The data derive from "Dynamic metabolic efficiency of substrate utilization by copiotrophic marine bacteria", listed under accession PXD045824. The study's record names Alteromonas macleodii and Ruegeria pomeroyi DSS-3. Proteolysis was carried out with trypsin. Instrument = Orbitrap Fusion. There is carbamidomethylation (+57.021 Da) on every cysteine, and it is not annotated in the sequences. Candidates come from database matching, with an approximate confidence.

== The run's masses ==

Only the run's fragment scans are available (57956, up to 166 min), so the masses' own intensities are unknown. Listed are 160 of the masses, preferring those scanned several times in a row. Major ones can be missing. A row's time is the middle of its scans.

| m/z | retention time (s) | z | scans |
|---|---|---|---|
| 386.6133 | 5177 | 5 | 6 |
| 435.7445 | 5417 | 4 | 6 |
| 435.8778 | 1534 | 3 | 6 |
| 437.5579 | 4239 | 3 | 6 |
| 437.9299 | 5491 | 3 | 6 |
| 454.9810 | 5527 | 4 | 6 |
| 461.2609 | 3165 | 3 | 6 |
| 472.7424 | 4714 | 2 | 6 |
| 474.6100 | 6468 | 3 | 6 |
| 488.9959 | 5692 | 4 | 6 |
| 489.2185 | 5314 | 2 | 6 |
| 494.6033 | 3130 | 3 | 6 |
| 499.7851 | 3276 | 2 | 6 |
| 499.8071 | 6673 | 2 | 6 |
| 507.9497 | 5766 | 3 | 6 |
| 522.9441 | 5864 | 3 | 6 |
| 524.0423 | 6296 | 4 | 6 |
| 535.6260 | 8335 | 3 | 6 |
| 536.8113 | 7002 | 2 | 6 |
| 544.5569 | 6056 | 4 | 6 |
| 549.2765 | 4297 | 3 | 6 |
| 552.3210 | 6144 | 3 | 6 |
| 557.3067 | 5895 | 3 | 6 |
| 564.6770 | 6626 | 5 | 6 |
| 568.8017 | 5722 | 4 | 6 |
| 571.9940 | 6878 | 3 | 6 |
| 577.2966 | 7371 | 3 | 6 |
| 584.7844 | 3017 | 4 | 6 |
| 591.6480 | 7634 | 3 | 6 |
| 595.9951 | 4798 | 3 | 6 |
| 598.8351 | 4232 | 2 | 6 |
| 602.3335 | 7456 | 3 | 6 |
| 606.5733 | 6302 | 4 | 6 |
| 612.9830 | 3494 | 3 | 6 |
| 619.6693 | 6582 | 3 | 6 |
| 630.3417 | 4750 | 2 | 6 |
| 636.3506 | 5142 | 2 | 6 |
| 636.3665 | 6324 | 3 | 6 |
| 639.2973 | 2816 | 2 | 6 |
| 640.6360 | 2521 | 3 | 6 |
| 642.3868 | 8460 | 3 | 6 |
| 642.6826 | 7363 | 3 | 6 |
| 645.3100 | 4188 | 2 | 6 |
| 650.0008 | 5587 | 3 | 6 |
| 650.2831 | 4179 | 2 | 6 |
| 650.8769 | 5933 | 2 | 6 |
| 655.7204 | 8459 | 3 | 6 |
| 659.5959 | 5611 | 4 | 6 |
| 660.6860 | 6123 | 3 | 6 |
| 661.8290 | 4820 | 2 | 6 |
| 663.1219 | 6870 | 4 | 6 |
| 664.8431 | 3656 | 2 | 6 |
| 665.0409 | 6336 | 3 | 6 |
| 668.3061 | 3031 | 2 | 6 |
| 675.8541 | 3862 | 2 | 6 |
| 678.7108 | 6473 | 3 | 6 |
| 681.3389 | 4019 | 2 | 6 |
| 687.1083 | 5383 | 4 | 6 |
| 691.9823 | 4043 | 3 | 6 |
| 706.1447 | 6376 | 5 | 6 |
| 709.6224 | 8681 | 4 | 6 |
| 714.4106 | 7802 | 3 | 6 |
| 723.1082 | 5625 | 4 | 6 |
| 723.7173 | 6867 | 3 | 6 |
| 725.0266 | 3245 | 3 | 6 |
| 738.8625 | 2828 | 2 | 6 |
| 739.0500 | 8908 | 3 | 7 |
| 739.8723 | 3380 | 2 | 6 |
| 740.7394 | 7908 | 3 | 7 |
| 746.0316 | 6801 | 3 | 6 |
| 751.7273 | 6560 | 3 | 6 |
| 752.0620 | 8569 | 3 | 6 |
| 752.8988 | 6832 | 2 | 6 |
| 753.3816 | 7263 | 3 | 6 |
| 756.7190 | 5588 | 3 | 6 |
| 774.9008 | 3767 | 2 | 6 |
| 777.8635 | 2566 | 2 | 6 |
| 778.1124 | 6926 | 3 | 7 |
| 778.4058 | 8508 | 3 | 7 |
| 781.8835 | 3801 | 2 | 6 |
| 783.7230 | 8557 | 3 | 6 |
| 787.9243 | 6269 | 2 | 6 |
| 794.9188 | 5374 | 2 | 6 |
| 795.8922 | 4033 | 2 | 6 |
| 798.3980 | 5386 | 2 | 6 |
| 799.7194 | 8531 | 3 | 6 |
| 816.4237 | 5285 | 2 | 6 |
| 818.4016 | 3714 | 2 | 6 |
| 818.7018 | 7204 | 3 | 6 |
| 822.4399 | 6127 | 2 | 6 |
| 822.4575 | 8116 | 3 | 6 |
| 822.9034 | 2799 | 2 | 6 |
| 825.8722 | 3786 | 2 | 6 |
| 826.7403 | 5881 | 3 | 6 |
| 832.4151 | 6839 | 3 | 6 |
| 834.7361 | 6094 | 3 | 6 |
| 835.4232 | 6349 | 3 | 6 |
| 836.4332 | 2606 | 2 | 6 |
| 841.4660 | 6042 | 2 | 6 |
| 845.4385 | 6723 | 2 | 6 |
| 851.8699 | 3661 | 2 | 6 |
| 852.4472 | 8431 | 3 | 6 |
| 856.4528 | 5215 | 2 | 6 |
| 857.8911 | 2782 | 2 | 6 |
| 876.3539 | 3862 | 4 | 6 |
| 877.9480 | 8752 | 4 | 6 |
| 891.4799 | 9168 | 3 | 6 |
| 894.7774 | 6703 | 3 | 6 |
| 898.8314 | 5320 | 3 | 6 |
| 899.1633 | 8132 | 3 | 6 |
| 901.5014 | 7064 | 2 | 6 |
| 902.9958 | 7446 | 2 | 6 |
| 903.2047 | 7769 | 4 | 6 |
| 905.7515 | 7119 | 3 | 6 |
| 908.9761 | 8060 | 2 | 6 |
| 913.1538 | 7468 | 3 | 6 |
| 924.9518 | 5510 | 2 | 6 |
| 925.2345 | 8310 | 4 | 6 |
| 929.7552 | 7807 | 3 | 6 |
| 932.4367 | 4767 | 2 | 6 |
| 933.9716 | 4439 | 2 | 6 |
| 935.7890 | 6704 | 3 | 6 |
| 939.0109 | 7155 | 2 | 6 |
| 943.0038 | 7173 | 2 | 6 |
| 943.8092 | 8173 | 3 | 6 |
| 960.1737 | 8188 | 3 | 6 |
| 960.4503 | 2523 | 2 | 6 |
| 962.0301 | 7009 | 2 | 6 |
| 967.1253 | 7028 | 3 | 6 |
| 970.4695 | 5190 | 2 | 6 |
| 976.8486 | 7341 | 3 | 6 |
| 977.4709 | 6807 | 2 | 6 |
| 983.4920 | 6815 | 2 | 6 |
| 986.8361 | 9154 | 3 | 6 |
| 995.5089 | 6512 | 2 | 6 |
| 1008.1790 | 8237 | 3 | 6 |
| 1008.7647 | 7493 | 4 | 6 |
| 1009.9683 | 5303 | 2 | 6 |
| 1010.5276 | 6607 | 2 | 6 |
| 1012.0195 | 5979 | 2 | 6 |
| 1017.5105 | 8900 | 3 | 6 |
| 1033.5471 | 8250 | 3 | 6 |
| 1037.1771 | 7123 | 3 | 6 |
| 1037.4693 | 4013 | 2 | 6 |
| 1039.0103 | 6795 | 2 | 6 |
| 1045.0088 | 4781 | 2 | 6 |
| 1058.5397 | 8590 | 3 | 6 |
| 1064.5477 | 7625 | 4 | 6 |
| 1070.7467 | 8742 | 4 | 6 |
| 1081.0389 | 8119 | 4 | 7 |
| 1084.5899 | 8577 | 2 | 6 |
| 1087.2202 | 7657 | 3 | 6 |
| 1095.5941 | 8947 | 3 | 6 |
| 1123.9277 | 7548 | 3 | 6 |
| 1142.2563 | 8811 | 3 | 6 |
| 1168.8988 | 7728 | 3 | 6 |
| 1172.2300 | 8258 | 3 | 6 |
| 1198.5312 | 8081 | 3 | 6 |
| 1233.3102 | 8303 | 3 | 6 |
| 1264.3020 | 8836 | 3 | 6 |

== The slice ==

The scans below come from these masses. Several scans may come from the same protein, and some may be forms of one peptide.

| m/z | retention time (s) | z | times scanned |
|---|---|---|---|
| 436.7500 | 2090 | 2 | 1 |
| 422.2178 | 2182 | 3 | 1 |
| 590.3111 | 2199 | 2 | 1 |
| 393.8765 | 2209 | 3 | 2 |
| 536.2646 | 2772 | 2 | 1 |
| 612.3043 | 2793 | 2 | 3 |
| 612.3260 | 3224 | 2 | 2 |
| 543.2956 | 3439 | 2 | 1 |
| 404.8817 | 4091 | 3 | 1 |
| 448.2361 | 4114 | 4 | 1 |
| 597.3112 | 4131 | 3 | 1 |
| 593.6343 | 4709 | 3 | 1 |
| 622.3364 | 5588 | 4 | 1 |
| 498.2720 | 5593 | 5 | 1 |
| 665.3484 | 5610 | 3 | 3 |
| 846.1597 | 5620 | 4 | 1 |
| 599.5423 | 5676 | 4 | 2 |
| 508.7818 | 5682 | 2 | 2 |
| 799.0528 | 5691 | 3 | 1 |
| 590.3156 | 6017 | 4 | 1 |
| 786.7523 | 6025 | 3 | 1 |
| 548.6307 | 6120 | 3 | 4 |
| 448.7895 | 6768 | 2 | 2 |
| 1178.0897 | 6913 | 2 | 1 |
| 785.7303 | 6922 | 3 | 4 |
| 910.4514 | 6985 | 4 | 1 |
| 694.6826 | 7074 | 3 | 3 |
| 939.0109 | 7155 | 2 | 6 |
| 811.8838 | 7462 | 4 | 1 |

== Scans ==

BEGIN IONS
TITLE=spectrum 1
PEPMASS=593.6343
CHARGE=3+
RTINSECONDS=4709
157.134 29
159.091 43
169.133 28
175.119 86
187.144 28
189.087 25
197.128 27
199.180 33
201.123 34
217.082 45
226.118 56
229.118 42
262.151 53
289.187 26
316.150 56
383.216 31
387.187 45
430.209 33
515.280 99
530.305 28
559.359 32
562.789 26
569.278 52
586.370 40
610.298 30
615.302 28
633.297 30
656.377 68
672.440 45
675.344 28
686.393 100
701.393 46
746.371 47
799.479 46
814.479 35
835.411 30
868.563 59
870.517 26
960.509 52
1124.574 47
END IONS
Candidate sequences:
  KWDPQPFHIDPEAAK: fairly confident
From: MaoC domain protein (SPO0814, Q5LV88)
Annotation: 515.280: y5+ | 1124.574: y10+ | 159.091: W immonium | 201.123: y2-NH3+ | 430.209: b3+ | 675.344: y12++ | 562.789: y10++ | 289.187: y3+

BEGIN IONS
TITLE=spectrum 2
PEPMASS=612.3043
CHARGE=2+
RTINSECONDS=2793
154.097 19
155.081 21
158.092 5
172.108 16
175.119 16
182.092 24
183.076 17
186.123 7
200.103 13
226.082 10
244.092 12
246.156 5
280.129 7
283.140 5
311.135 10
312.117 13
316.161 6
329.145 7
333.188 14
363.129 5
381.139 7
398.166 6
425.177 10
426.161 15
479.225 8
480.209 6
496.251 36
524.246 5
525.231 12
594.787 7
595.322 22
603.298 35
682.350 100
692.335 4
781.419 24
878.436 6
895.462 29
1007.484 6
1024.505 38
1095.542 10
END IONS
Candidate sequences:
  QAENVSVYSAR: confident
From: Bmp family protein (SPO0648, Q5LVQ2)
Annotation: 682.350: y6+ | 1024.505: y9+ | 496.251: y4+ | 603.298: parent-H2O++ | 895.462: y8+ | 182.092: b2-H2O+ | 781.419: y7+ | 595.322: y5+ | 183.076: b2-NH3+ | 175.119: y1+ | 172.108: a2+ | 426.161: b4-NH3+ | 333.188: y3+ | 312.117: b3-NH3+ | 200.103: b2+ | 244.092: internal EN | 525.231: b5-NH3+ | 226.082: internal EN-H2O | 311.135: b3-H2O+ | 425.177: b4-H2O+ | 1095.542: y10+ | 479.225: y4-NH3+ | 329.145: b3+ | 316.161: y3-NH3+ | 1007.484: y9-NH3+ | 878.436: y8-NH3+ | 524.246: b5-H2O+ | 158.092: y1-NH3+ | 246.156: y2+

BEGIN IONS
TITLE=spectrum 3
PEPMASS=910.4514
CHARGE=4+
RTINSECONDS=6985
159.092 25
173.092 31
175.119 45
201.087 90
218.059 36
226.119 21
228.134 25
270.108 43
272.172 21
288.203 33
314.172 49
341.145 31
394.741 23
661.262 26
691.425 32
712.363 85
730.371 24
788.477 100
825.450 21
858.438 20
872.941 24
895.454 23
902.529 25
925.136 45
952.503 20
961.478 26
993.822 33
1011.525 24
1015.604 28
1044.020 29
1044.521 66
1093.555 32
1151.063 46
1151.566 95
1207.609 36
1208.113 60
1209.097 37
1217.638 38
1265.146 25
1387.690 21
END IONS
Candidate sequences: none found

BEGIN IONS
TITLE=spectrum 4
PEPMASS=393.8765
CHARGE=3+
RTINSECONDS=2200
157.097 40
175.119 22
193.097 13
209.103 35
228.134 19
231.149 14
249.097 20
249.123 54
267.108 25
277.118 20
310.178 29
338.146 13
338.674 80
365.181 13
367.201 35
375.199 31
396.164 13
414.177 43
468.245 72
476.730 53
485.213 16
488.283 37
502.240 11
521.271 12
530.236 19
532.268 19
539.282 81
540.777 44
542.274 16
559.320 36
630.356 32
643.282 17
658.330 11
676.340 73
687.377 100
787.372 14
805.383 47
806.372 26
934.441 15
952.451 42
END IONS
Candidate sequences:
  VKFEHATGYK: confident
From: Bmp family protein (SPO0648, Q5LVQ2)
Annotation: 539.282: y5+ | 338.674: y6++ | 676.340: y6+ | 468.245: y4+ | 249.123: internal FE-CO | 476.730: y8++ | 805.383: y7+ | 540.777: y9++ | 414.177: internal FEH | 952.451: y8+ | 367.201: y3+ | 209.103: internal HA | 310.178: y2+ | 267.108: internal EH | 277.118: internal FE | 249.097: internal EH-H2O | 532.268: y9-NH3++ | 542.274: internal KFEH | 485.213: internal FEHA | 934.441: y8-H2O+ | 787.372: y7-H2O+ | 338.146: internal EHA | 396.164: internal FEH-H2O | 521.271: y5-H2O+ | 658.330: y6-H2O+

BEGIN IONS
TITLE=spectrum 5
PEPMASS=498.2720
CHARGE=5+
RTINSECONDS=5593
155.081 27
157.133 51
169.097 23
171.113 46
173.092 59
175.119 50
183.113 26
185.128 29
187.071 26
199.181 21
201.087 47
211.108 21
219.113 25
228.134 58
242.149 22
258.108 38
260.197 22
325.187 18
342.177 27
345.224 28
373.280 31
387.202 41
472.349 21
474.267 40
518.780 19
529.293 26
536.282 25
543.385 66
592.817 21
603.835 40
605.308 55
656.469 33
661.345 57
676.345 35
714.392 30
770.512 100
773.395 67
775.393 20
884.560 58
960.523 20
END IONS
Candidate sequences:
  AALDEAATRITAFEAQVAALLADR: doubtful
Annotation: 175.119: y1+ | 474.267: y4+ | 592.817: b12++

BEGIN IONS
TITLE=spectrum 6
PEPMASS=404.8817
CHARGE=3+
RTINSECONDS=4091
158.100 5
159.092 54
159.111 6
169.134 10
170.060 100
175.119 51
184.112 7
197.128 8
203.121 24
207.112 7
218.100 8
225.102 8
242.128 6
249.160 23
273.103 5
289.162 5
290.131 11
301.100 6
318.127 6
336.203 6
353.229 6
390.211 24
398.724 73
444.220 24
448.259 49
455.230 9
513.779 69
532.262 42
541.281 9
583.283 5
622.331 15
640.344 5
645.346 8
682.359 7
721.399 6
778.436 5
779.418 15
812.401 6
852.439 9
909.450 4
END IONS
Candidate sequences:
  WMVPVRPGDR: confident
From: MaoC domain protein (SPO0814, Q5LV88)
Annotation: 398.724: y7++ | 513.779: y9++ | 159.092: W immonium | 175.119: y1+ | 448.259: y8++ | 390.211: y7-NH3++ | 444.220: y4+ | 779.418: y7-NH3+ | 622.331: internal PVRPGD | 290.131: a2+ | 169.134: internal VP-CO | 197.128: internal VP | 682.359: y6-NH3+ | 353.229: internal PVR | 318.127: b2+ | 778.436: y7-H2O+

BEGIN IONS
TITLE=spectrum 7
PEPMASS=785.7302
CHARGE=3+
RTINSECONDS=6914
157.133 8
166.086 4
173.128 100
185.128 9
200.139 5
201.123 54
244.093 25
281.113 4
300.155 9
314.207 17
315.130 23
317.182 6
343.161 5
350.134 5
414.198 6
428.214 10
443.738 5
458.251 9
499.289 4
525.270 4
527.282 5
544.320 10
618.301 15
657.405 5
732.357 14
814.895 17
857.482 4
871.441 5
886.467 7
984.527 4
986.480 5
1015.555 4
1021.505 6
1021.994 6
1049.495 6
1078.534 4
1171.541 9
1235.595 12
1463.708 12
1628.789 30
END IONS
Candidate sequences:
  SILADQVPGFRPPPHYADLDF: fairly confident
From: Glutathione S-transferase family protein (SPO3764, Q5LLZ9)
Annotation: 173.128: a2+ | 201.123: b2+ | 1628.789: y14+ | 244.093: internal DQ | 315.130: internal ADQ | 314.207: b3+ | 814.895: y14++ | 428.214: internal LADQ | 185.128: internal LA | 1171.541: y10+ | 458.251: internal PGFR | 300.155: internal LAD | 157.133: internal LA-CO | 414.198: internal ADQV | 350.134: internal YAD | 343.161: internal DQV | 281.113: y2+ | 166.086: y1+
Another precursor seems to contribute: TPMGGFQGMYDGVSAAELGGAAIR/3 at m/z 786.04, with 544.320: y6+ | 657.405: y7+ | 857.482: y9+ | 1015.555: y11+

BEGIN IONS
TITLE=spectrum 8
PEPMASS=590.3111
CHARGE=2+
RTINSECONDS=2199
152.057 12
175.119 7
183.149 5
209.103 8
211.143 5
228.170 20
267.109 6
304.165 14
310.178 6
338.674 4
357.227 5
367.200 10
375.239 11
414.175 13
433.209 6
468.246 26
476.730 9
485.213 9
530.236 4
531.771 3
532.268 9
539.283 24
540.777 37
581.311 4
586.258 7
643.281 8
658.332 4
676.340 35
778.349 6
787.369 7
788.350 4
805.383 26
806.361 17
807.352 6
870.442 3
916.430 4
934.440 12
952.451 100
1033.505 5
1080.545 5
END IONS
The same neutral mass as scan 4, in a different charge state and at about the same time. Shared peaks include that scan's y4+, y5+, y6+, y6++, y7+, y8+, y8++ and y9++.
Candidate sequences:
  VKFEHATGYK: confident
From: Bmp family protein (SPO0648, Q5LVQ2)
Annotation: 952.451: y8+ | 540.777: y9++ | 676.340: y6+ | 805.383: y7+ | 468.246: y4+ | 539.283: y5+ | 228.170: b2+ | 414.175: internal FEH | 934.440: y8-H2O+ | 375.239: b3+ | 367.200: y3+ | 532.268: y9-NH3++ | 476.730: y8++ | 485.213: internal FEHA | 209.103: internal HA | 787.369: y7-H2O+ | 267.109: internal EH | 310.178: y2+ | 1033.505: b9+ | 211.143: b2-NH3+ | 357.227: b3-H2O+ | 1080.545: y9+ | 338.674: y6++ | 658.332: y6-H2O+ | 788.350: y7-NH3+ | 581.311: parent-H2O++ | 531.771: y9-H2O++ | 870.442: b8+

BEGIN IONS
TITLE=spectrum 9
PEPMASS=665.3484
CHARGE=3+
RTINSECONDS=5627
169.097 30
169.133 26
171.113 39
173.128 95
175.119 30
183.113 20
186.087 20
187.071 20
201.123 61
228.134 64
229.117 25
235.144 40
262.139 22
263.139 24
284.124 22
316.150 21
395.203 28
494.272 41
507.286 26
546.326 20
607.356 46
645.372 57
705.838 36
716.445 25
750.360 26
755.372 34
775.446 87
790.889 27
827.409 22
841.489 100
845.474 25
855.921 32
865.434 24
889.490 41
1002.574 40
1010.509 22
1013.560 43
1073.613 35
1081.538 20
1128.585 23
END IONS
Candidate sequences:
  LGLGPADCHALNPALVYGR: confident
From: CAIB/BAIF family protein (SPO3647, Q5LMB6)
Annotation: 775.446: y7+ | 228.134: internal GLG | 607.356: y5+ | 494.272: y4+ | 889.490: y8+ | 1002.574: y9+ | 171.113: b2+ | 1073.613: y10+ | 855.921: y16++ | 175.119: y1+ | 395.203: y3+ | 827.409: y15++ | 284.124: internal PAD

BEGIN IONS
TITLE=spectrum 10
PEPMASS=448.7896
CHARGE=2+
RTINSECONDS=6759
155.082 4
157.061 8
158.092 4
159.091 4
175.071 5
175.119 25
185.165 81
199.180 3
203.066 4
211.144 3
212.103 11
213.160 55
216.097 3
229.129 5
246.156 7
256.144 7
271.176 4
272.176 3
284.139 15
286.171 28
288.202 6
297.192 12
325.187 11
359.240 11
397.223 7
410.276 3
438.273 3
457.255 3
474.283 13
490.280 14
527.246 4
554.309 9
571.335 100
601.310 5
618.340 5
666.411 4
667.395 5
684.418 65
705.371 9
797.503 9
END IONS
Candidate sequences:
  VILPWLR: confident
From: Hydrolase, alpha/beta fold family (SPO1499, Q5LTB5)
Annotation: 571.335: y4+ | 185.165: a2+ | 684.418: y5+ | 213.160: b2+ | 286.171: y4++ | 175.119: y1+ | 284.139: internal PW | 474.283: y3+ | 554.309: y4-NH3+ | 797.503: y6+ | 256.144: internal PW-CO | 397.223: internal LPW | 288.202: y2+ | 667.395: y5-NH3+ | 158.092: y1-NH3+ | 271.176: y2-NH3+ | 159.091: W immonium | 211.144: internal LP | 457.255: y3-NH3+
Another precursor seems to contribute: SDPGGLLSQMLAR/3 at m/z 448.90, with 203.066: b2+ | 246.156: y2+ | 359.240: y3+ | 490.280: y4+ | 527.246: b6+ | 618.340: y5+ | 705.371: y6+

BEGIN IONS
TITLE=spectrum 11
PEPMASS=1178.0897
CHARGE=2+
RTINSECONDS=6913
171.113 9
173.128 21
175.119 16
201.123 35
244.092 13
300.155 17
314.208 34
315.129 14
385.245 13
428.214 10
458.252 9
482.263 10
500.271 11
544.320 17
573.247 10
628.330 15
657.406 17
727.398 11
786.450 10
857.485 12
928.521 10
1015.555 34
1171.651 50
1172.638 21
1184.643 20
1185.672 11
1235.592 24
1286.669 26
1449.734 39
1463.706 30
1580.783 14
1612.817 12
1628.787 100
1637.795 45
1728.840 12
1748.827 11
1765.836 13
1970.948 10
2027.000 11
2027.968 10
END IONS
Same neutral mass as scan 7, in a different charge state and at about the same time. Recurring here: that scan's b2+, b3+ and y14+.
Candidate sequences:
  SILADQVPGFRPPPHYADLDF: fairly confident
From: Glutathione S-transferase family protein (SPO3764, Q5LLZ9)
Annotation: 1628.787: y14+ | 201.123: b2+ | 314.208: b3+ | 173.128: a2+ | 1184.643: b11+ | 300.155: internal LAD | 628.330: b6+ | 315.129: internal ADQ | 385.245: b4+ | 500.271: b5+ | 727.398: b7+ | 428.214: internal LADQ | 482.263: b5-H2O+ | 1970.948: y17+ | 458.252: internal PGFR
Another precursor seems to contribute: TPMGGFQGMYDGVSAAELGGAAIR/2 at m/z 1178.55, with 175.119: y1+ | 544.320: y6+ | 657.406: y7+ | 786.450: y8+ | 857.485: y9+ | 928.521: y10+ | 1015.555: y11+ | 1171.651: y13+ | 1286.669: y14+ | 1449.734: y15+ | 1580.783: y16+ | 1637.795: y17+

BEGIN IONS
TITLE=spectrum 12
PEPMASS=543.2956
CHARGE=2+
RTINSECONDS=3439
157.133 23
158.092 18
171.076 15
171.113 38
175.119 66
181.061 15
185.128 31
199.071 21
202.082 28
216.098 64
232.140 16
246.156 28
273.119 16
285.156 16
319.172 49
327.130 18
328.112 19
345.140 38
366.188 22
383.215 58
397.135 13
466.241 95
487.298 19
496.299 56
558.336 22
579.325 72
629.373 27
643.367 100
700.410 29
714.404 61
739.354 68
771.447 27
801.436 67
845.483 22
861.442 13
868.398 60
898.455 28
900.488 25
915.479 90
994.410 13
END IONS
Candidate sequences:
  GINSAFIHAR: confident
From: Bmp family protein (SPO0648, Q5LVQ2)
Annotation: 643.367: y5+ | 915.479: y8+ | 801.436: y7+ | 175.119: y1+ | 714.404: y6+ | 383.215: y3+ | 496.299: y4+ | 171.113: b2+ | 246.156: y2+ | 202.082: internal NS | 898.455: y8-NH3+ | 366.188: y3-NH3+ | 158.092: y1-NH3+ | 273.119: internal NSA | 285.156: b3+
Another precursor seems to contribute: TNECLFSGR/2 at m/z 542.25, with 216.098: b2+ | 232.140: y2+ | 319.172: y3+ | 345.140: b3+ | 466.241: y4+ | 579.325: y5+ | 739.354: y6+ | 868.398: y7+

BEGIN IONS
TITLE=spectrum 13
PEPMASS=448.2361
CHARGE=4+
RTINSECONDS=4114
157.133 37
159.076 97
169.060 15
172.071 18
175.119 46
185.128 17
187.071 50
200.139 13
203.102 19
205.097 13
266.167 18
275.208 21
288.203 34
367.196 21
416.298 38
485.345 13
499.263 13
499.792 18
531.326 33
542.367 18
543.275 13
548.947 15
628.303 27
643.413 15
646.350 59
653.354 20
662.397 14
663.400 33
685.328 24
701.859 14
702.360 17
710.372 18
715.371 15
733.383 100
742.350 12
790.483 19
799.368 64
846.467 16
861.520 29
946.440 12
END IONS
Candidate sequences:
  DALANGSYHAFTGPLKK: confident
From: Bmp family protein (SPO0648, Q5LVQ2)
Annotation: 159.076: a2+ | 187.071: b2+ | 861.520: y8+ | 275.208: y2+ | 653.354: y12++ | 790.483: y7+ | 710.372: y13++ | 499.792: y9++ | 542.367: y5+ | 702.360: y13-NH3++ isotope | 643.413: y6+ | 169.060: b2-H2O+ | 701.859: y13-NH3++ | 485.345: y4+
Another precursor seems to contribute: FGVRDAEGNLSDDKLR/4 at m/z 448.73, with 175.119: y1+ | 205.097: b2+ | 288.203: y2+ | 416.298: y3+ | 531.326: y4+ | 646.350: y5+ | 733.383: y6+ | 846.467: y7+ | 946.440: b9+

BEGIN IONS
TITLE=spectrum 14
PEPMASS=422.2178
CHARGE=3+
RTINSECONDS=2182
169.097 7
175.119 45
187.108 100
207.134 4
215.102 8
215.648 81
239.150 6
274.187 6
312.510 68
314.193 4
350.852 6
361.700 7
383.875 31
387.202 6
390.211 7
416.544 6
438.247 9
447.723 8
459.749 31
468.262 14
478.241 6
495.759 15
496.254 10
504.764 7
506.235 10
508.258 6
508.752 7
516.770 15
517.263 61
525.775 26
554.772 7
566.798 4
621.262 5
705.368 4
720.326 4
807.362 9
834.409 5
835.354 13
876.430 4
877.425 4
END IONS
Candidate sequences:
  DVDGRYEVRR: confident
From: Glutathione S-transferase family protein (SPO3764, Q5LLZ9)
Annotation: 187.108: a2+ | 215.648: y3++ | 312.510: y7+++ | 517.263: y8-NH3++ | 175.119: y1+ | 459.749: y7-NH3++ | 383.875: y9+++ | 525.775: y8++ | 516.770: y8-H2O++ | 468.262: y7++ | 835.354: b7+ | 506.235: internal GRYE | 807.362: a7+ | 215.102: b2+ | 361.700: y5++ | 416.544: parent-NH3+++ | 350.852: y8+++ | 314.193: y2-NH3+ | 566.798: y9-NH3++ | 207.134: y3-NH3++ | 705.368: y5-NH3+

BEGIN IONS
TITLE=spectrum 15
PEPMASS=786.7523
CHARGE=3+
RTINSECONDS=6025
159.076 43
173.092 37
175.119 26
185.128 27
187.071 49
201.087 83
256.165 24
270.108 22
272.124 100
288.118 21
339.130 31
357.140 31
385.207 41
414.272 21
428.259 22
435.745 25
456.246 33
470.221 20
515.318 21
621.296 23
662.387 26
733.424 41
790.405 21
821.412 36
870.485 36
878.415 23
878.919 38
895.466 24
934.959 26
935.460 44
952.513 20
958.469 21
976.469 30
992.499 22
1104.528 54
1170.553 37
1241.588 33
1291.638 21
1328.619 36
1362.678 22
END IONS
Candidate sequences:
  AEALALKDALANGSYHAFTGPLK: confident
From: Bmp family protein (SPO0648, Q5LVQ2)
Annotation: 272.124: b3+ | 201.087: b2+ | 159.076: internal TG | 733.424: y7+ | 385.207: b4+ | 173.092: a2+ | 870.485: y8+ | 456.246: b5+ | 185.128: internal AL | 662.387: y6+ | 435.745: y8++ | 895.466: y17++ | 256.165: internal ALA | 992.499: b20-H2O++ | 1362.678: y13+ | 1291.638: y12+ | 414.272: y4+ | 515.318: y5+
Another precursor seems to contribute: DATSLLDQAISHGAGETSAEQVR/3 at m/z 786.05, with 175.119: y1+ | 187.071: b2+ | 288.118: b3+ | 790.405: y7+ | 976.469: y9+ | 1104.528: y11+ | 1241.588: y12+ | 1328.619: y13+

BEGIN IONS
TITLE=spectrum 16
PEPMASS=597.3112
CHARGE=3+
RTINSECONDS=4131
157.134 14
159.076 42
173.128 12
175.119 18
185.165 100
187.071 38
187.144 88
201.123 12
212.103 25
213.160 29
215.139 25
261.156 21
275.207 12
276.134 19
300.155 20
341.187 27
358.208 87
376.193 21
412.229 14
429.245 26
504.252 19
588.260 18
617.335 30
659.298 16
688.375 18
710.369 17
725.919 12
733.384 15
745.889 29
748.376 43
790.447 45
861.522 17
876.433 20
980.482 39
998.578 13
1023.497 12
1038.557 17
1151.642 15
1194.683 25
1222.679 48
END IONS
Same neutral mass as scan 13, in a different charge state and at about the same time. The peaks in common include scan 13's b2+, y2+, y8+ and y13++.
Candidate sequences:
  DALANGSYHAFTGPLKK: fairly confident
From: Bmp family protein (SPO0648, Q5LVQ2)
Annotation: 159.076: a2+ | 187.071: b2+ | 745.889: y14++ | 300.155: b3+ | 861.522: y8+ | 710.369: y13++ | 998.578: y9+ | 275.207: y2+

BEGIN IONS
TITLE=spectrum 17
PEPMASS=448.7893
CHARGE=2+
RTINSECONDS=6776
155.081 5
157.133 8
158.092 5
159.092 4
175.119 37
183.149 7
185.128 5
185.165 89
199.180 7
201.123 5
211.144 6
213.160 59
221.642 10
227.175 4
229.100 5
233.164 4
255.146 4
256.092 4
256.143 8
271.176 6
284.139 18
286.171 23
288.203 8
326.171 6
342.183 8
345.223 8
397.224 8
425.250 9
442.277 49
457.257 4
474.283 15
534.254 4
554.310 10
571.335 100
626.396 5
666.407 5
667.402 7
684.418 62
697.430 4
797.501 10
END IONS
The same precursor as scan 10 and at about the same time. The peaks in common include scan 10's b2+, y1+, y2+, y3+, y4+, y4++, y5+ and y6+.
Candidate sequences:
  VILPWLR: confident
From: Hydrolase, alpha/beta fold family (SPO1499, Q5LTB5)
Annotation: 571.335: y4+ | 185.165: a2+ | 684.418: y5+ | 213.160: b2+ | 175.119: y1+ | 286.171: y4++ | 284.139: internal PW | 474.283: y3+ | 554.310: y4-NH3+ | 797.501: y6+ | 256.143: internal PW-CO | 288.203: y2+ | 397.224: internal LPW | 199.180: internal IL-CO | 183.149: internal LP-CO | 211.144: internal LP | 271.176: y2-NH3+ | 158.092: y1-NH3+ | 159.092: W immonium | 227.175: internal IL | 457.257: y3-NH3+
Another precursor seems to contribute: LFDSAIAAIPGLR/3 at m/z 448.59, with 345.223: y3+ | 442.277: y4+ | 534.254: b5+ | 626.396: y6+ | 697.430: y7+

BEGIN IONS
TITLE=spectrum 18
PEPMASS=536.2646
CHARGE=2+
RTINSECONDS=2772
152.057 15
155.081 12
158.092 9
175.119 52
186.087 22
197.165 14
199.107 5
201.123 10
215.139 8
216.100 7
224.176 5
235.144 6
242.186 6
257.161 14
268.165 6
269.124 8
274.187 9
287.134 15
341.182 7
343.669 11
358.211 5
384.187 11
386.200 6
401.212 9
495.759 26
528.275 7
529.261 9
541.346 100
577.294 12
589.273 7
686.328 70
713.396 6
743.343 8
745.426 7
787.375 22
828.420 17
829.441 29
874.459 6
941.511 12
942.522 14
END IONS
Candidate sequences:
  GGAVTPGMPER: confident
From: CAIB/BAIF family protein (SPO3647, Q5LMB6)
Annotation: 686.328: y6+ | 175.119: y1+ | 186.087: b3+ | 787.375: y7+ | 287.134: y2-NH3+ | 384.187: y3-NH3+ | 343.669: y6++ | 158.092: a3+ | 401.212: y3+ | 589.273: y5+ | 386.200: b5+ | 358.211: a5+
Another precursor seems to contribute: KLDGDPGLVR/2 at m/z 535.31, with 242.186: b2+ | 274.187: y2+ | 529.261: b5+ | 541.346: y5+ | 713.396: y7+ | 828.420: y8+

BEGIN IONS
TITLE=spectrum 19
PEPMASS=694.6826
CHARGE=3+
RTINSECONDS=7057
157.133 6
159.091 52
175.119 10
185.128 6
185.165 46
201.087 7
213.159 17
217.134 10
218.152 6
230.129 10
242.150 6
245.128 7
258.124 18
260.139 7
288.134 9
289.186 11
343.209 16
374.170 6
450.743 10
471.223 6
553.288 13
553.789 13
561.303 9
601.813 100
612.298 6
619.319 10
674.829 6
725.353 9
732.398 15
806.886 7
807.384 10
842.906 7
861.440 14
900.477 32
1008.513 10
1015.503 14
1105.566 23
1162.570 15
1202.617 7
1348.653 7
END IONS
Candidate sequences:
  IVWAYTWFDPAKEADAAK: confident
From: Bmp family protein (SPO0648, Q5LVQ2)
Annotation: 159.091: W immonium | 185.165: a2+ | 900.477: y9+ | 258.124: internal WA | 213.159: b2+ | 1162.570: y11+ | 1015.503: y10+ | 289.186: y3+ | 230.129: internal WA-CO | 450.743: y9++ | 807.384: y14++ isotope | 725.353: y13++ | 288.134: internal TW | 1348.653: y12+ | 806.886: y14++ | 201.087: internal EA | 260.139: internal TW-CO | 674.829: y12++ | 612.298: internal PAKEAD | 218.152: y2+
Another precursor seems to contribute: IAPPFELFEPAR/2 at m/z 693.87, with 175.119: y1+ | 185.128: b2+ | 343.209: y3+ | 619.319: y5+ | 732.398: y6+ | 861.440: y7+ | 1008.513: y8+ | 1105.566: y9+ | 1202.617: y10+

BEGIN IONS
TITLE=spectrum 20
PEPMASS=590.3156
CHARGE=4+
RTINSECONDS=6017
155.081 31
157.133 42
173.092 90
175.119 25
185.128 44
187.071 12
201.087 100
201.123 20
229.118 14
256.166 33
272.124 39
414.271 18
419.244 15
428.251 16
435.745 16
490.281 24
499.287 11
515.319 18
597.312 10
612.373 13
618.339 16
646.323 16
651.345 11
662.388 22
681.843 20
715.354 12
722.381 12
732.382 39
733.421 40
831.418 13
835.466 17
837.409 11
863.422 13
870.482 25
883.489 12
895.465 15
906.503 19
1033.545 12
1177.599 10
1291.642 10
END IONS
Same neutral mass as scan 15, in a different charge state and at about the same time. The peaks in common include that scan's y4+, y5+, y6+, y7+, y8+, y8++, y12+ and y17++.
Candidate sequences:
  AEALALKDALANGSYHAFTGPLK: confident
From: Bmp family protein (SPO0648, Q5LVQ2)
Annotation: 201.087: b2+ | 173.092: a2+ | 185.128: internal AL | 157.133: internal AL-CO | 733.421: y7+ | 272.124: b3+ | 256.166: internal ALA | 155.081: internal GP | 870.482: y8+ | 490.281: b10-NH3++ | 662.388: y6+ | 681.843: y13++ | 414.271: y4+ | 515.319: y5+ | 435.745: y8++ | 646.323: y12++ | 428.251: internal ALKD | 895.465: y17++ | 831.418: y16++ | 1033.545: y9+ | 883.489: b9+ | 187.071: internal DA | 597.312: y17+++ | 1177.599: y11+ | 1291.642: y12+

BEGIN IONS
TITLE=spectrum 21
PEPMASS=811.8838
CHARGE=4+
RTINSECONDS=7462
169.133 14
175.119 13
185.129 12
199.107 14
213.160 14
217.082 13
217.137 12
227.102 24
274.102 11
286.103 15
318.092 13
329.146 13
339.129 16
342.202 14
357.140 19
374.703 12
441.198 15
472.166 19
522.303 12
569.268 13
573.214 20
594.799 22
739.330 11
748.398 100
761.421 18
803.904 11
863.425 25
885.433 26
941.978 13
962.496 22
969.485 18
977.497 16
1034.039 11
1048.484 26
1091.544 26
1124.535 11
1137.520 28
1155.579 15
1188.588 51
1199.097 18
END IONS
Candidate sequences: no confident match

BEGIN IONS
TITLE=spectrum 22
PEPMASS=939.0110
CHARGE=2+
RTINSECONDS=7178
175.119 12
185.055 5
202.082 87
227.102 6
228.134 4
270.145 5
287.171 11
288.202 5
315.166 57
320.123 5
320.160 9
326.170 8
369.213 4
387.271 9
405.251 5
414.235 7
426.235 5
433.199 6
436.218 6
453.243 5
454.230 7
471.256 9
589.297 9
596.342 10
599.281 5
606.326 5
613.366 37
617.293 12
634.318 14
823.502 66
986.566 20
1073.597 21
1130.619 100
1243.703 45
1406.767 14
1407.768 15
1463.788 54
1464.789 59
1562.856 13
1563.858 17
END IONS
Candidate sequences:
  SNIVGYIGSYPIPEVIR: confident
From: Bmp family protein (SPO0648, Q5LVQ2)
Annotation: 1130.619: y10+ | 202.082: b2+ | 823.502: y7+ | 1464.789: y13+ isotope | 315.166: b3+ | 1463.788: y13+ | 1243.703: y11+ | 613.366: y5+ | 1073.597: y9+ | 986.566: y8+ | 1563.858: y14+ isotope | 1407.768: y12+ isotope | 634.318: b6+ | 1406.767: y12+ | 1562.856: y14+ | 175.119: y1+ | 617.293: b6-NH3+ | 287.171: a3+ | 596.342: y5-NH3+ | 387.271: y3+ | 320.160: internal VGY | 471.256: b5+ | 326.170: internal PEV | 414.235: b4+ | 454.230: b5-NH3+ | 227.102: internal PE | 606.326: a6+ | 185.055: b2-NH3+ | 288.202: y2+ | 453.243: b5-H2O+ | 228.134: internal NI

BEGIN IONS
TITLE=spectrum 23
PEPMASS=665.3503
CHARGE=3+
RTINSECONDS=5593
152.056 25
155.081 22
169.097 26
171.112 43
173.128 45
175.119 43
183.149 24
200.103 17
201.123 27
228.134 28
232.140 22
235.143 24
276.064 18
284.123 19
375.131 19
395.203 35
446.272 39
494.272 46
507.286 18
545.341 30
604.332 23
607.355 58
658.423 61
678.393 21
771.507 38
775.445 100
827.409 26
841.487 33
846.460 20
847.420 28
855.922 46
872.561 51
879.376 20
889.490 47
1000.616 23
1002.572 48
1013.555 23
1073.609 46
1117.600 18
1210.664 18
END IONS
The same precursor as scan 9. Recurring here: scan 9's y4+, y5+, y7+, y8+, y9+, y10+, y15++ and y16++.
Candidate sequences:
  LGLGPADCHALNPALVYGR: confident
From: CAIB/BAIF family protein (SPO3647, Q5LMB6)
Annotation: 775.445: y7+ | 607.355: y5+ | 1002.572: y9+ | 889.490: y8+ | 855.922: y16++ | 1073.609: y10+ | 494.272: y4+ | 175.119: y1+ | 171.112: b2+ | 395.203: y3+ | 228.134: internal LN | 827.409: y15++ | 169.097: internal PA | 232.140: y2+ | 155.081: internal GP | 678.393: y6+ | 284.123: internal PAD | 276.064: internal DC | 1210.664: y11+

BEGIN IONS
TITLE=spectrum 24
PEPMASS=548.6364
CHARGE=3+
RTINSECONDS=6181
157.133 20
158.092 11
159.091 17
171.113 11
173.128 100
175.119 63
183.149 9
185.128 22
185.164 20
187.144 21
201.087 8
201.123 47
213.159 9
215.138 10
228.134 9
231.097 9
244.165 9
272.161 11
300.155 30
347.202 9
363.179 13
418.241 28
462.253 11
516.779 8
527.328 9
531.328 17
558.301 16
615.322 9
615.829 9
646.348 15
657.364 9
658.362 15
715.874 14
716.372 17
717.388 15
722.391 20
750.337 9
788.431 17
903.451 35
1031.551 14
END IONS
Candidate sequences:
  SIALDLKDAADIATAR: confident
From: CAIB/BAIF family protein (SPO3647, Q5LMB6)
Annotation: 173.128: a2+ | 175.119: y1+ | 201.123: b2+ | 903.451: y9+ | 300.155: internal ALD | 418.241: y4+ | 185.128: internal IA | 722.391: y14++ | 157.133: internal IA-CO | 788.431: y8+ | 531.328: y5+ | 646.348: y6+ | 717.388: y7+ | 1031.551: y10+ | 158.092: y1-NH3+ | 272.161: b3+ | 347.202: y3+ | 244.165: a3+

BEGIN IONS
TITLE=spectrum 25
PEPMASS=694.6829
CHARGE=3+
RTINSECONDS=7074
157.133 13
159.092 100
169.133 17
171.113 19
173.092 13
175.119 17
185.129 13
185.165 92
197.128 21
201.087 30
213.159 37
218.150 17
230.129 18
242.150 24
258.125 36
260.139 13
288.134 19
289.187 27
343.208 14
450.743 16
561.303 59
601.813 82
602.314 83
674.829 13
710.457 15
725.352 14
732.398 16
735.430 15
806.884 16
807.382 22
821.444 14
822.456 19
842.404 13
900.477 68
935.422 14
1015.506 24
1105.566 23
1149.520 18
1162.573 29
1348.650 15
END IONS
The same precursor as scan 19 and at about the same time. The peaks in common include that scan's y9+, y9++, y10+, y11+, y12+, y12++, y13++ and y14++.
Candidate sequences:
  IVWAYTWFDPAKEADAAK: confident
From: Bmp family protein (SPO0648, Q5LVQ2)
Annotation: 159.092: W immonium | 185.165: a2+ | 900.477: y9+ | 213.159: b2+ | 258.125: internal WA | 201.087: internal EA | 1162.573: y11+ | 289.187: y3+ | 1015.506: y10+ | 807.382: y14++ isotope | 288.134: internal TW | 230.129: internal WA-CO | 218.150: y2+ | 806.884: y14++ | 450.743: y9++ | 1348.650: y12+ | 725.352: y13++ | 674.829: y12++ | 842.404: y15++ | 173.092: internal EA-CO | 260.139: internal TW-CO

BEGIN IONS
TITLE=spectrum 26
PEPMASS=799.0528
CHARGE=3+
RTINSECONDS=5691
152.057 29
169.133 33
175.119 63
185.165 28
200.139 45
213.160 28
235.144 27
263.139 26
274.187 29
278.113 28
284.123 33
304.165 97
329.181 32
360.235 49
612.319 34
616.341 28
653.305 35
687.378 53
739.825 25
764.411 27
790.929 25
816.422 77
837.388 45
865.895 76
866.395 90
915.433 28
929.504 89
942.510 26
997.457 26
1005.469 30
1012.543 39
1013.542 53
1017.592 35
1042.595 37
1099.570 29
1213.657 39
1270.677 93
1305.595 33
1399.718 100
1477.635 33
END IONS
Candidate sequences:
  VGFVYVGPVGDGGWTYEHDKGR: fairly confident
From: Bmp family protein (SPO0648, Q5LVQ2)
Annotation: 304.165: b3+ | 866.395: y16++ isotope | 865.895: y16++ | 175.119: y1+ | 360.235: y3+ | 837.388: y15++ | 653.305: y11++ | 612.319: y5+ | 1477.635: y13+ | 1305.595: y11+ | 1005.469: y8+ | 915.433: y17++
Another precursor seems to contribute: AKEGGNLLEAAVEAAR/2 at m/z 799.93, with 200.139: b2+ | 329.181: b3+ | 616.341: y6+ | 687.378: y7+ | 816.422: y8+ | 929.504: y9+ | 1213.657: y12+ | 1270.677: y13+ | 1399.718: y14+

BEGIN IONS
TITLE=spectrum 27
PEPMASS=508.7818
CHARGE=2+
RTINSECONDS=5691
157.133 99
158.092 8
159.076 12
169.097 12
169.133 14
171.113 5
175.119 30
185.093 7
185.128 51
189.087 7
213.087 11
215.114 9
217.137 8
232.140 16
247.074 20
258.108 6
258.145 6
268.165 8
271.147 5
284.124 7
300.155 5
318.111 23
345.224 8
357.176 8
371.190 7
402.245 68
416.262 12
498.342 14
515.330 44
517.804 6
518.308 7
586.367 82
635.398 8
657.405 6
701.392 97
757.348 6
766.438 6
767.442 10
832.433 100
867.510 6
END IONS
Candidate sequences:
  ALMDALGIGR: confident
From: Hydrolase, alpha/beta fold family (SPO1499, Q5LTB5)
Annotation: 832.433: y8+ | 157.133: a2+ | 701.392: y7+ | 586.367: y6+ | 402.245: y4+ | 185.128: b2+ | 515.330: y5+ | 175.119: y1+ | 318.111: internal MDA | 247.074: internal MD | 232.140: y2+ | 215.114: y2-NH3+ | 158.092: y1-NH3+ | 345.224: y3+ | 357.176: internal DALG | 300.155: internal DAL | 171.113: internal LG

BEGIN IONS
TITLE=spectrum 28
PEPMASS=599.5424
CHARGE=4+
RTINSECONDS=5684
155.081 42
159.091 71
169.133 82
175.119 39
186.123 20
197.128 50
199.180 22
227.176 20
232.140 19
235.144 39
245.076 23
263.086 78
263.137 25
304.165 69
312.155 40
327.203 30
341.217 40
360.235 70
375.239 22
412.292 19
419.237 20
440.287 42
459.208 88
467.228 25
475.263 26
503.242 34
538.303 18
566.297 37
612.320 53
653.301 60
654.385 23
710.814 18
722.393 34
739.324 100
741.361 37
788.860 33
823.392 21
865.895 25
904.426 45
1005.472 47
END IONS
The same neutral mass as scan 26, in a different charge state and at about the same time. The peaks in common include scan 26's b3+, y1+, y3+, y5+, y8+, y11++ and y16++.
Candidate sequences:
  VGFVYVGPVGDGGWTYEHDKGR: confident
From: Bmp family protein (SPO0648, Q5LVQ2)
Annotation: 739.324: y13++ | 169.133: internal PV-CO | 159.091: y4+++ | 360.235: y3+ | 304.165: b3+ | 653.301: y11++ | 612.320: y5+ | 197.128: internal PV | 1005.472: y8+ | 904.426: y7+ | 155.081: internal GP | 175.119: y1+ | 235.144: internal VY-CO | 566.297: b5+ | 741.361: y6+ | 503.242: y8++ | 722.393: b7+ | 788.860: y14++ | 475.263: y4+ | 263.137: internal VY | 865.895: y16++ | 467.228: internal GFVY | 186.123: internal KG | 232.140: y2+ | 710.814: y12++ | 538.303: a5+

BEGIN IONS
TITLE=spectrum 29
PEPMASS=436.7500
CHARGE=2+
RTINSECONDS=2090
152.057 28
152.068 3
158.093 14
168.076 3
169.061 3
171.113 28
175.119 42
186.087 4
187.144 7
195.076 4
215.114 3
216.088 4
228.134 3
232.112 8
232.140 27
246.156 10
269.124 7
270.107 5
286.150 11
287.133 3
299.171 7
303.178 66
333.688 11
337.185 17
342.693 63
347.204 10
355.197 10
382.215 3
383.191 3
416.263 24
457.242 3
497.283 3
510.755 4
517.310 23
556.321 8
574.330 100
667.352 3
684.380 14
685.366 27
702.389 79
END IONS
Candidate sequences:
  AVQGTIAGR: confident
From: Bmp family protein (SPO0648, Q5LVQ2)
Annotation: 574.330: y6+ | 702.389: y7+ | 303.178: y3+ | 342.693: y7-H2O++ | 175.119: y1+ | 171.113: b2+ | 685.366: y7-NH3+ | 232.140: y2+ | 416.263: y4+ | 517.310: y5+ | 158.093: y1-NH3+ | 684.380: y7-H2O+ | 286.150: y3-NH3+ | 556.321: y6-H2O+ | 269.124: internal QGT-H2O | 299.171: b3+ | 186.087: internal QG | 215.114: y2-NH3+ | 457.242: b5+ | 287.133: internal QGT | 228.134: internal VQ

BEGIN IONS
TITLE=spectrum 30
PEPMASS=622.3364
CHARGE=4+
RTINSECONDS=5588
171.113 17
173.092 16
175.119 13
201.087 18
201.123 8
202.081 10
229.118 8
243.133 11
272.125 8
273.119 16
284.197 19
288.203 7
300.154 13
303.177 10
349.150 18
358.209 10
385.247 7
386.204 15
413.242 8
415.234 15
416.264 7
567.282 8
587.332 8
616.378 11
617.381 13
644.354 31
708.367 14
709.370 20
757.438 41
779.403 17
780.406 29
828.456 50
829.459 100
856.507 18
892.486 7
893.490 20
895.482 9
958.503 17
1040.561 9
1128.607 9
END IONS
Candidate sequences:
  AEALALKDALANGSYHAFTGPLKK: tentative
From: Bmp family protein (SPO0648, Q5LVQ2), if the peptide is right
Annotation: 644.354: y12-H2O++ | 201.087: b2+ | 173.092: a2+ | 895.482: y17++ | 272.125: b3+
Another precursor seems to contribute: LGLEPDSLIGAR/2 at m/z 620.85, with 171.113: b2+ | 175.119: y1+ | 284.197: b3+ | 303.177: y3+ | 413.242: b4+ | 416.264: y4+ | 616.378: y6+ | 828.456: y8+

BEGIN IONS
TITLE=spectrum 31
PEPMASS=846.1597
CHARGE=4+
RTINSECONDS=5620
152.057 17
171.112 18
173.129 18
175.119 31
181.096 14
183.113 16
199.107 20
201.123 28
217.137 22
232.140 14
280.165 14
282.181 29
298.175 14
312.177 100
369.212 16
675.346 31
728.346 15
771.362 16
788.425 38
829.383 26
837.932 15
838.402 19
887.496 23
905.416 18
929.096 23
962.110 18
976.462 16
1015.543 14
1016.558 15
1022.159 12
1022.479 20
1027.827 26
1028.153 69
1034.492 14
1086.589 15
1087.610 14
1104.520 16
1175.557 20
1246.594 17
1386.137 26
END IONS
Candidate sequences:
  ISVPTVAIDGDRDGVDTGTAGHAAQFTGPFDHR with an M+1 precursor: fairly confident
From: Hydrolase, alpha/beta fold family (SPO1499, Q5LTB5)
Annotation: 312.177: y2+ | 175.119: y1+ | 282.181: b3-H2O+ | 201.123: b2+ | 1175.557: y10+ | 173.129: a2+ | 1246.594: y11+ | 183.113: b2-H2O+ | 1104.520: y9+ | 369.212: internal PTVA | 976.462: y8+ | 728.346: y6+ | 298.175: internal VPT | 280.165: internal VPT-H2O

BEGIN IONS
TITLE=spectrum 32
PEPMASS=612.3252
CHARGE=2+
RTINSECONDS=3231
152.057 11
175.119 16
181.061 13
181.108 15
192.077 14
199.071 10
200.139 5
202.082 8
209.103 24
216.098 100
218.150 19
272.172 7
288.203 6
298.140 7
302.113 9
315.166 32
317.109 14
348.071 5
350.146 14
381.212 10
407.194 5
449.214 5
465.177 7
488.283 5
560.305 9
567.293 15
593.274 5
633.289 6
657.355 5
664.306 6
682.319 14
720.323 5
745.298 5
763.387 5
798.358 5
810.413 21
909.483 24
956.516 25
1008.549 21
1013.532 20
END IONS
Candidate sequences:
  SQVVKDWYAK: confident
From: Glutathione S-transferase family protein (SPO3764, Q5LLZ9)
Annotation: 216.098: b2+ | 315.166: b3+ | 909.483: y7+ | 810.413: y6+ | 1008.549: y8+ | 218.150: y2+ | 567.293: y4+ | 682.319: y5+ | 381.212: y3+ | 199.071: b2-NH3+ | 302.113: internal DW | 465.177: internal DWY | 298.140: b3-NH3+ | 664.306: y5-H2O+ | 657.355: b6+ | 593.274: internal KDWY | 200.139: y2-H2O+

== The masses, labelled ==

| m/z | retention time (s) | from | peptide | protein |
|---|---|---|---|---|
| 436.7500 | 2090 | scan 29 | AVQGTIAGR | Bmp family protein (Q5LVQ2) |
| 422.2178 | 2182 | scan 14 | DVDGRYEVRR | Glutathione S-transferase family protein (Q5LLZ9) |
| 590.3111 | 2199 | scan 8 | VKFEHATGYK | Bmp family protein (Q5LVQ2) |
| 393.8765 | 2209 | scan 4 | VKFEHATGYK | Bmp family protein (Q5LVQ2) |
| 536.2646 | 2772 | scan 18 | GGAVTPGMPER | CAIB/BAIF family protein (Q5LMB6) |
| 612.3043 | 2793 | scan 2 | QAENVSVYSAR | Bmp family protein (Q5LVQ2) |
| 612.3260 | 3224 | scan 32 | SQVVKDWYAK | Glutathione S-transferase family protein (Q5LLZ9) |
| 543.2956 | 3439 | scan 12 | GINSAFIHAR | Bmp family protein (Q5LVQ2) |
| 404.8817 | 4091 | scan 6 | WMVPVRPGDR | MaoC domain protein (Q5LV88) |
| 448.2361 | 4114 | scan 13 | DALANGSYHAFTGPLKK | Bmp family protein (Q5LVQ2) |
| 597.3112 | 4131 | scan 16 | DALANGSYHAFTGPLKK | Bmp family protein (Q5LVQ2) |
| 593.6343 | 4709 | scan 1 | KWDPQPFHIDPEAAK | MaoC domain protein (Q5LV88) |
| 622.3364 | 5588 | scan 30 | AEALALKDALANGSYHAFTGPLKK (uncertain) | Bmp family protein (Q5LVQ2), if the peptide is right |
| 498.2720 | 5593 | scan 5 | AALDEAATRITAFEAQVAALLADR (only a guess) | - |
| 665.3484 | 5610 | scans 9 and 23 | LGLGPADCHALNPALVYGR | CAIB/BAIF family protein (Q5LMB6) |
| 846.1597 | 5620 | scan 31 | ISVPTVAIDGDRDGVDTGTAGHAAQFTGPFDHR with an M+1 precursor | Hydrolase, alpha/beta fold family (Q5LTB5) |
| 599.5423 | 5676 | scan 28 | VGFVYVGPVGDGGWTYEHDKGR | Bmp family protein (Q5LVQ2) |
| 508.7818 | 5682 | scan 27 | ALMDALGIGR | Hydrolase, alpha/beta fold family (Q5LTB5) |
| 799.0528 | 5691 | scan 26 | VGFVYVGPVGDGGWTYEHDKGR | Bmp family protein (Q5LVQ2) |
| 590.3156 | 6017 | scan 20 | AEALALKDALANGSYHAFTGPLK | Bmp family protein (Q5LVQ2) |
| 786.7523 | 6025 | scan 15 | AEALALKDALANGSYHAFTGPLK | Bmp family protein (Q5LVQ2) |
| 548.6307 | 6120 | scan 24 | SIALDLKDAADIATAR | CAIB/BAIF family protein (Q5LMB6) |
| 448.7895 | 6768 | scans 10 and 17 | VILPWLR | Hydrolase, alpha/beta fold family (Q5LTB5) |
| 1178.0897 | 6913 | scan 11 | SILADQVPGFRPPPHYADLDF | Glutathione S-transferase family protein (Q5LLZ9) |
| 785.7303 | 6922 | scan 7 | SILADQVPGFRPPPHYADLDF | Glutathione S-transferase family protein (Q5LLZ9) |
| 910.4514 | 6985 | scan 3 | no label | - |
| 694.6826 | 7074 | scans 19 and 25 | IVWAYTWFDPAKEADAAK | Bmp family protein (Q5LVQ2) |
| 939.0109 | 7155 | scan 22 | SNIVGYIGSYPIPEVIR | Bmp family protein (Q5LVQ2) |
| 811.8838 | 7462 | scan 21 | no label | - |

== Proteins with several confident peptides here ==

- Scans 1 and 6: 2 peptides of MaoC domain protein (SPO0814, Q5LV88). These scans cover residues 32-46 and 89-98 of its 147 residues.
- Scans 2, 4, 8, 12, 13, 15, 16, 19, 20, 22, 25, 26, 28 and 29: 9 peptides of Bmp family protein (SPO0648, Q5LVQ2). These scans cover residues 28-49, 110-130, 136-144, 148-174, 184-201 and 300-323 of its 357 residues. Scan 30 may belong here too.
- Scans 7, 11, 14 and 32: 3 peptides of Glutathione S-transferase family protein (SPO3764, Q5LLZ9). These scans cover residues 83-92, 183-192 and 201-221 of its 221 residues.
- Scans 9, 18, 23 and 24: 3 peptides of CAIB/BAIF family protein (SPO3647, Q5LMB6). These scans cover residues 37-47, 56-71 and 92-110 of its 364 residues.
- Scans 10, 17, 27 and 31: 3 peptides of Hydrolase, alpha/beta fold family (SPO1499, Q5LTB5). These scans cover residues 53-59, 86-95 and 235-267 of its 297 residues.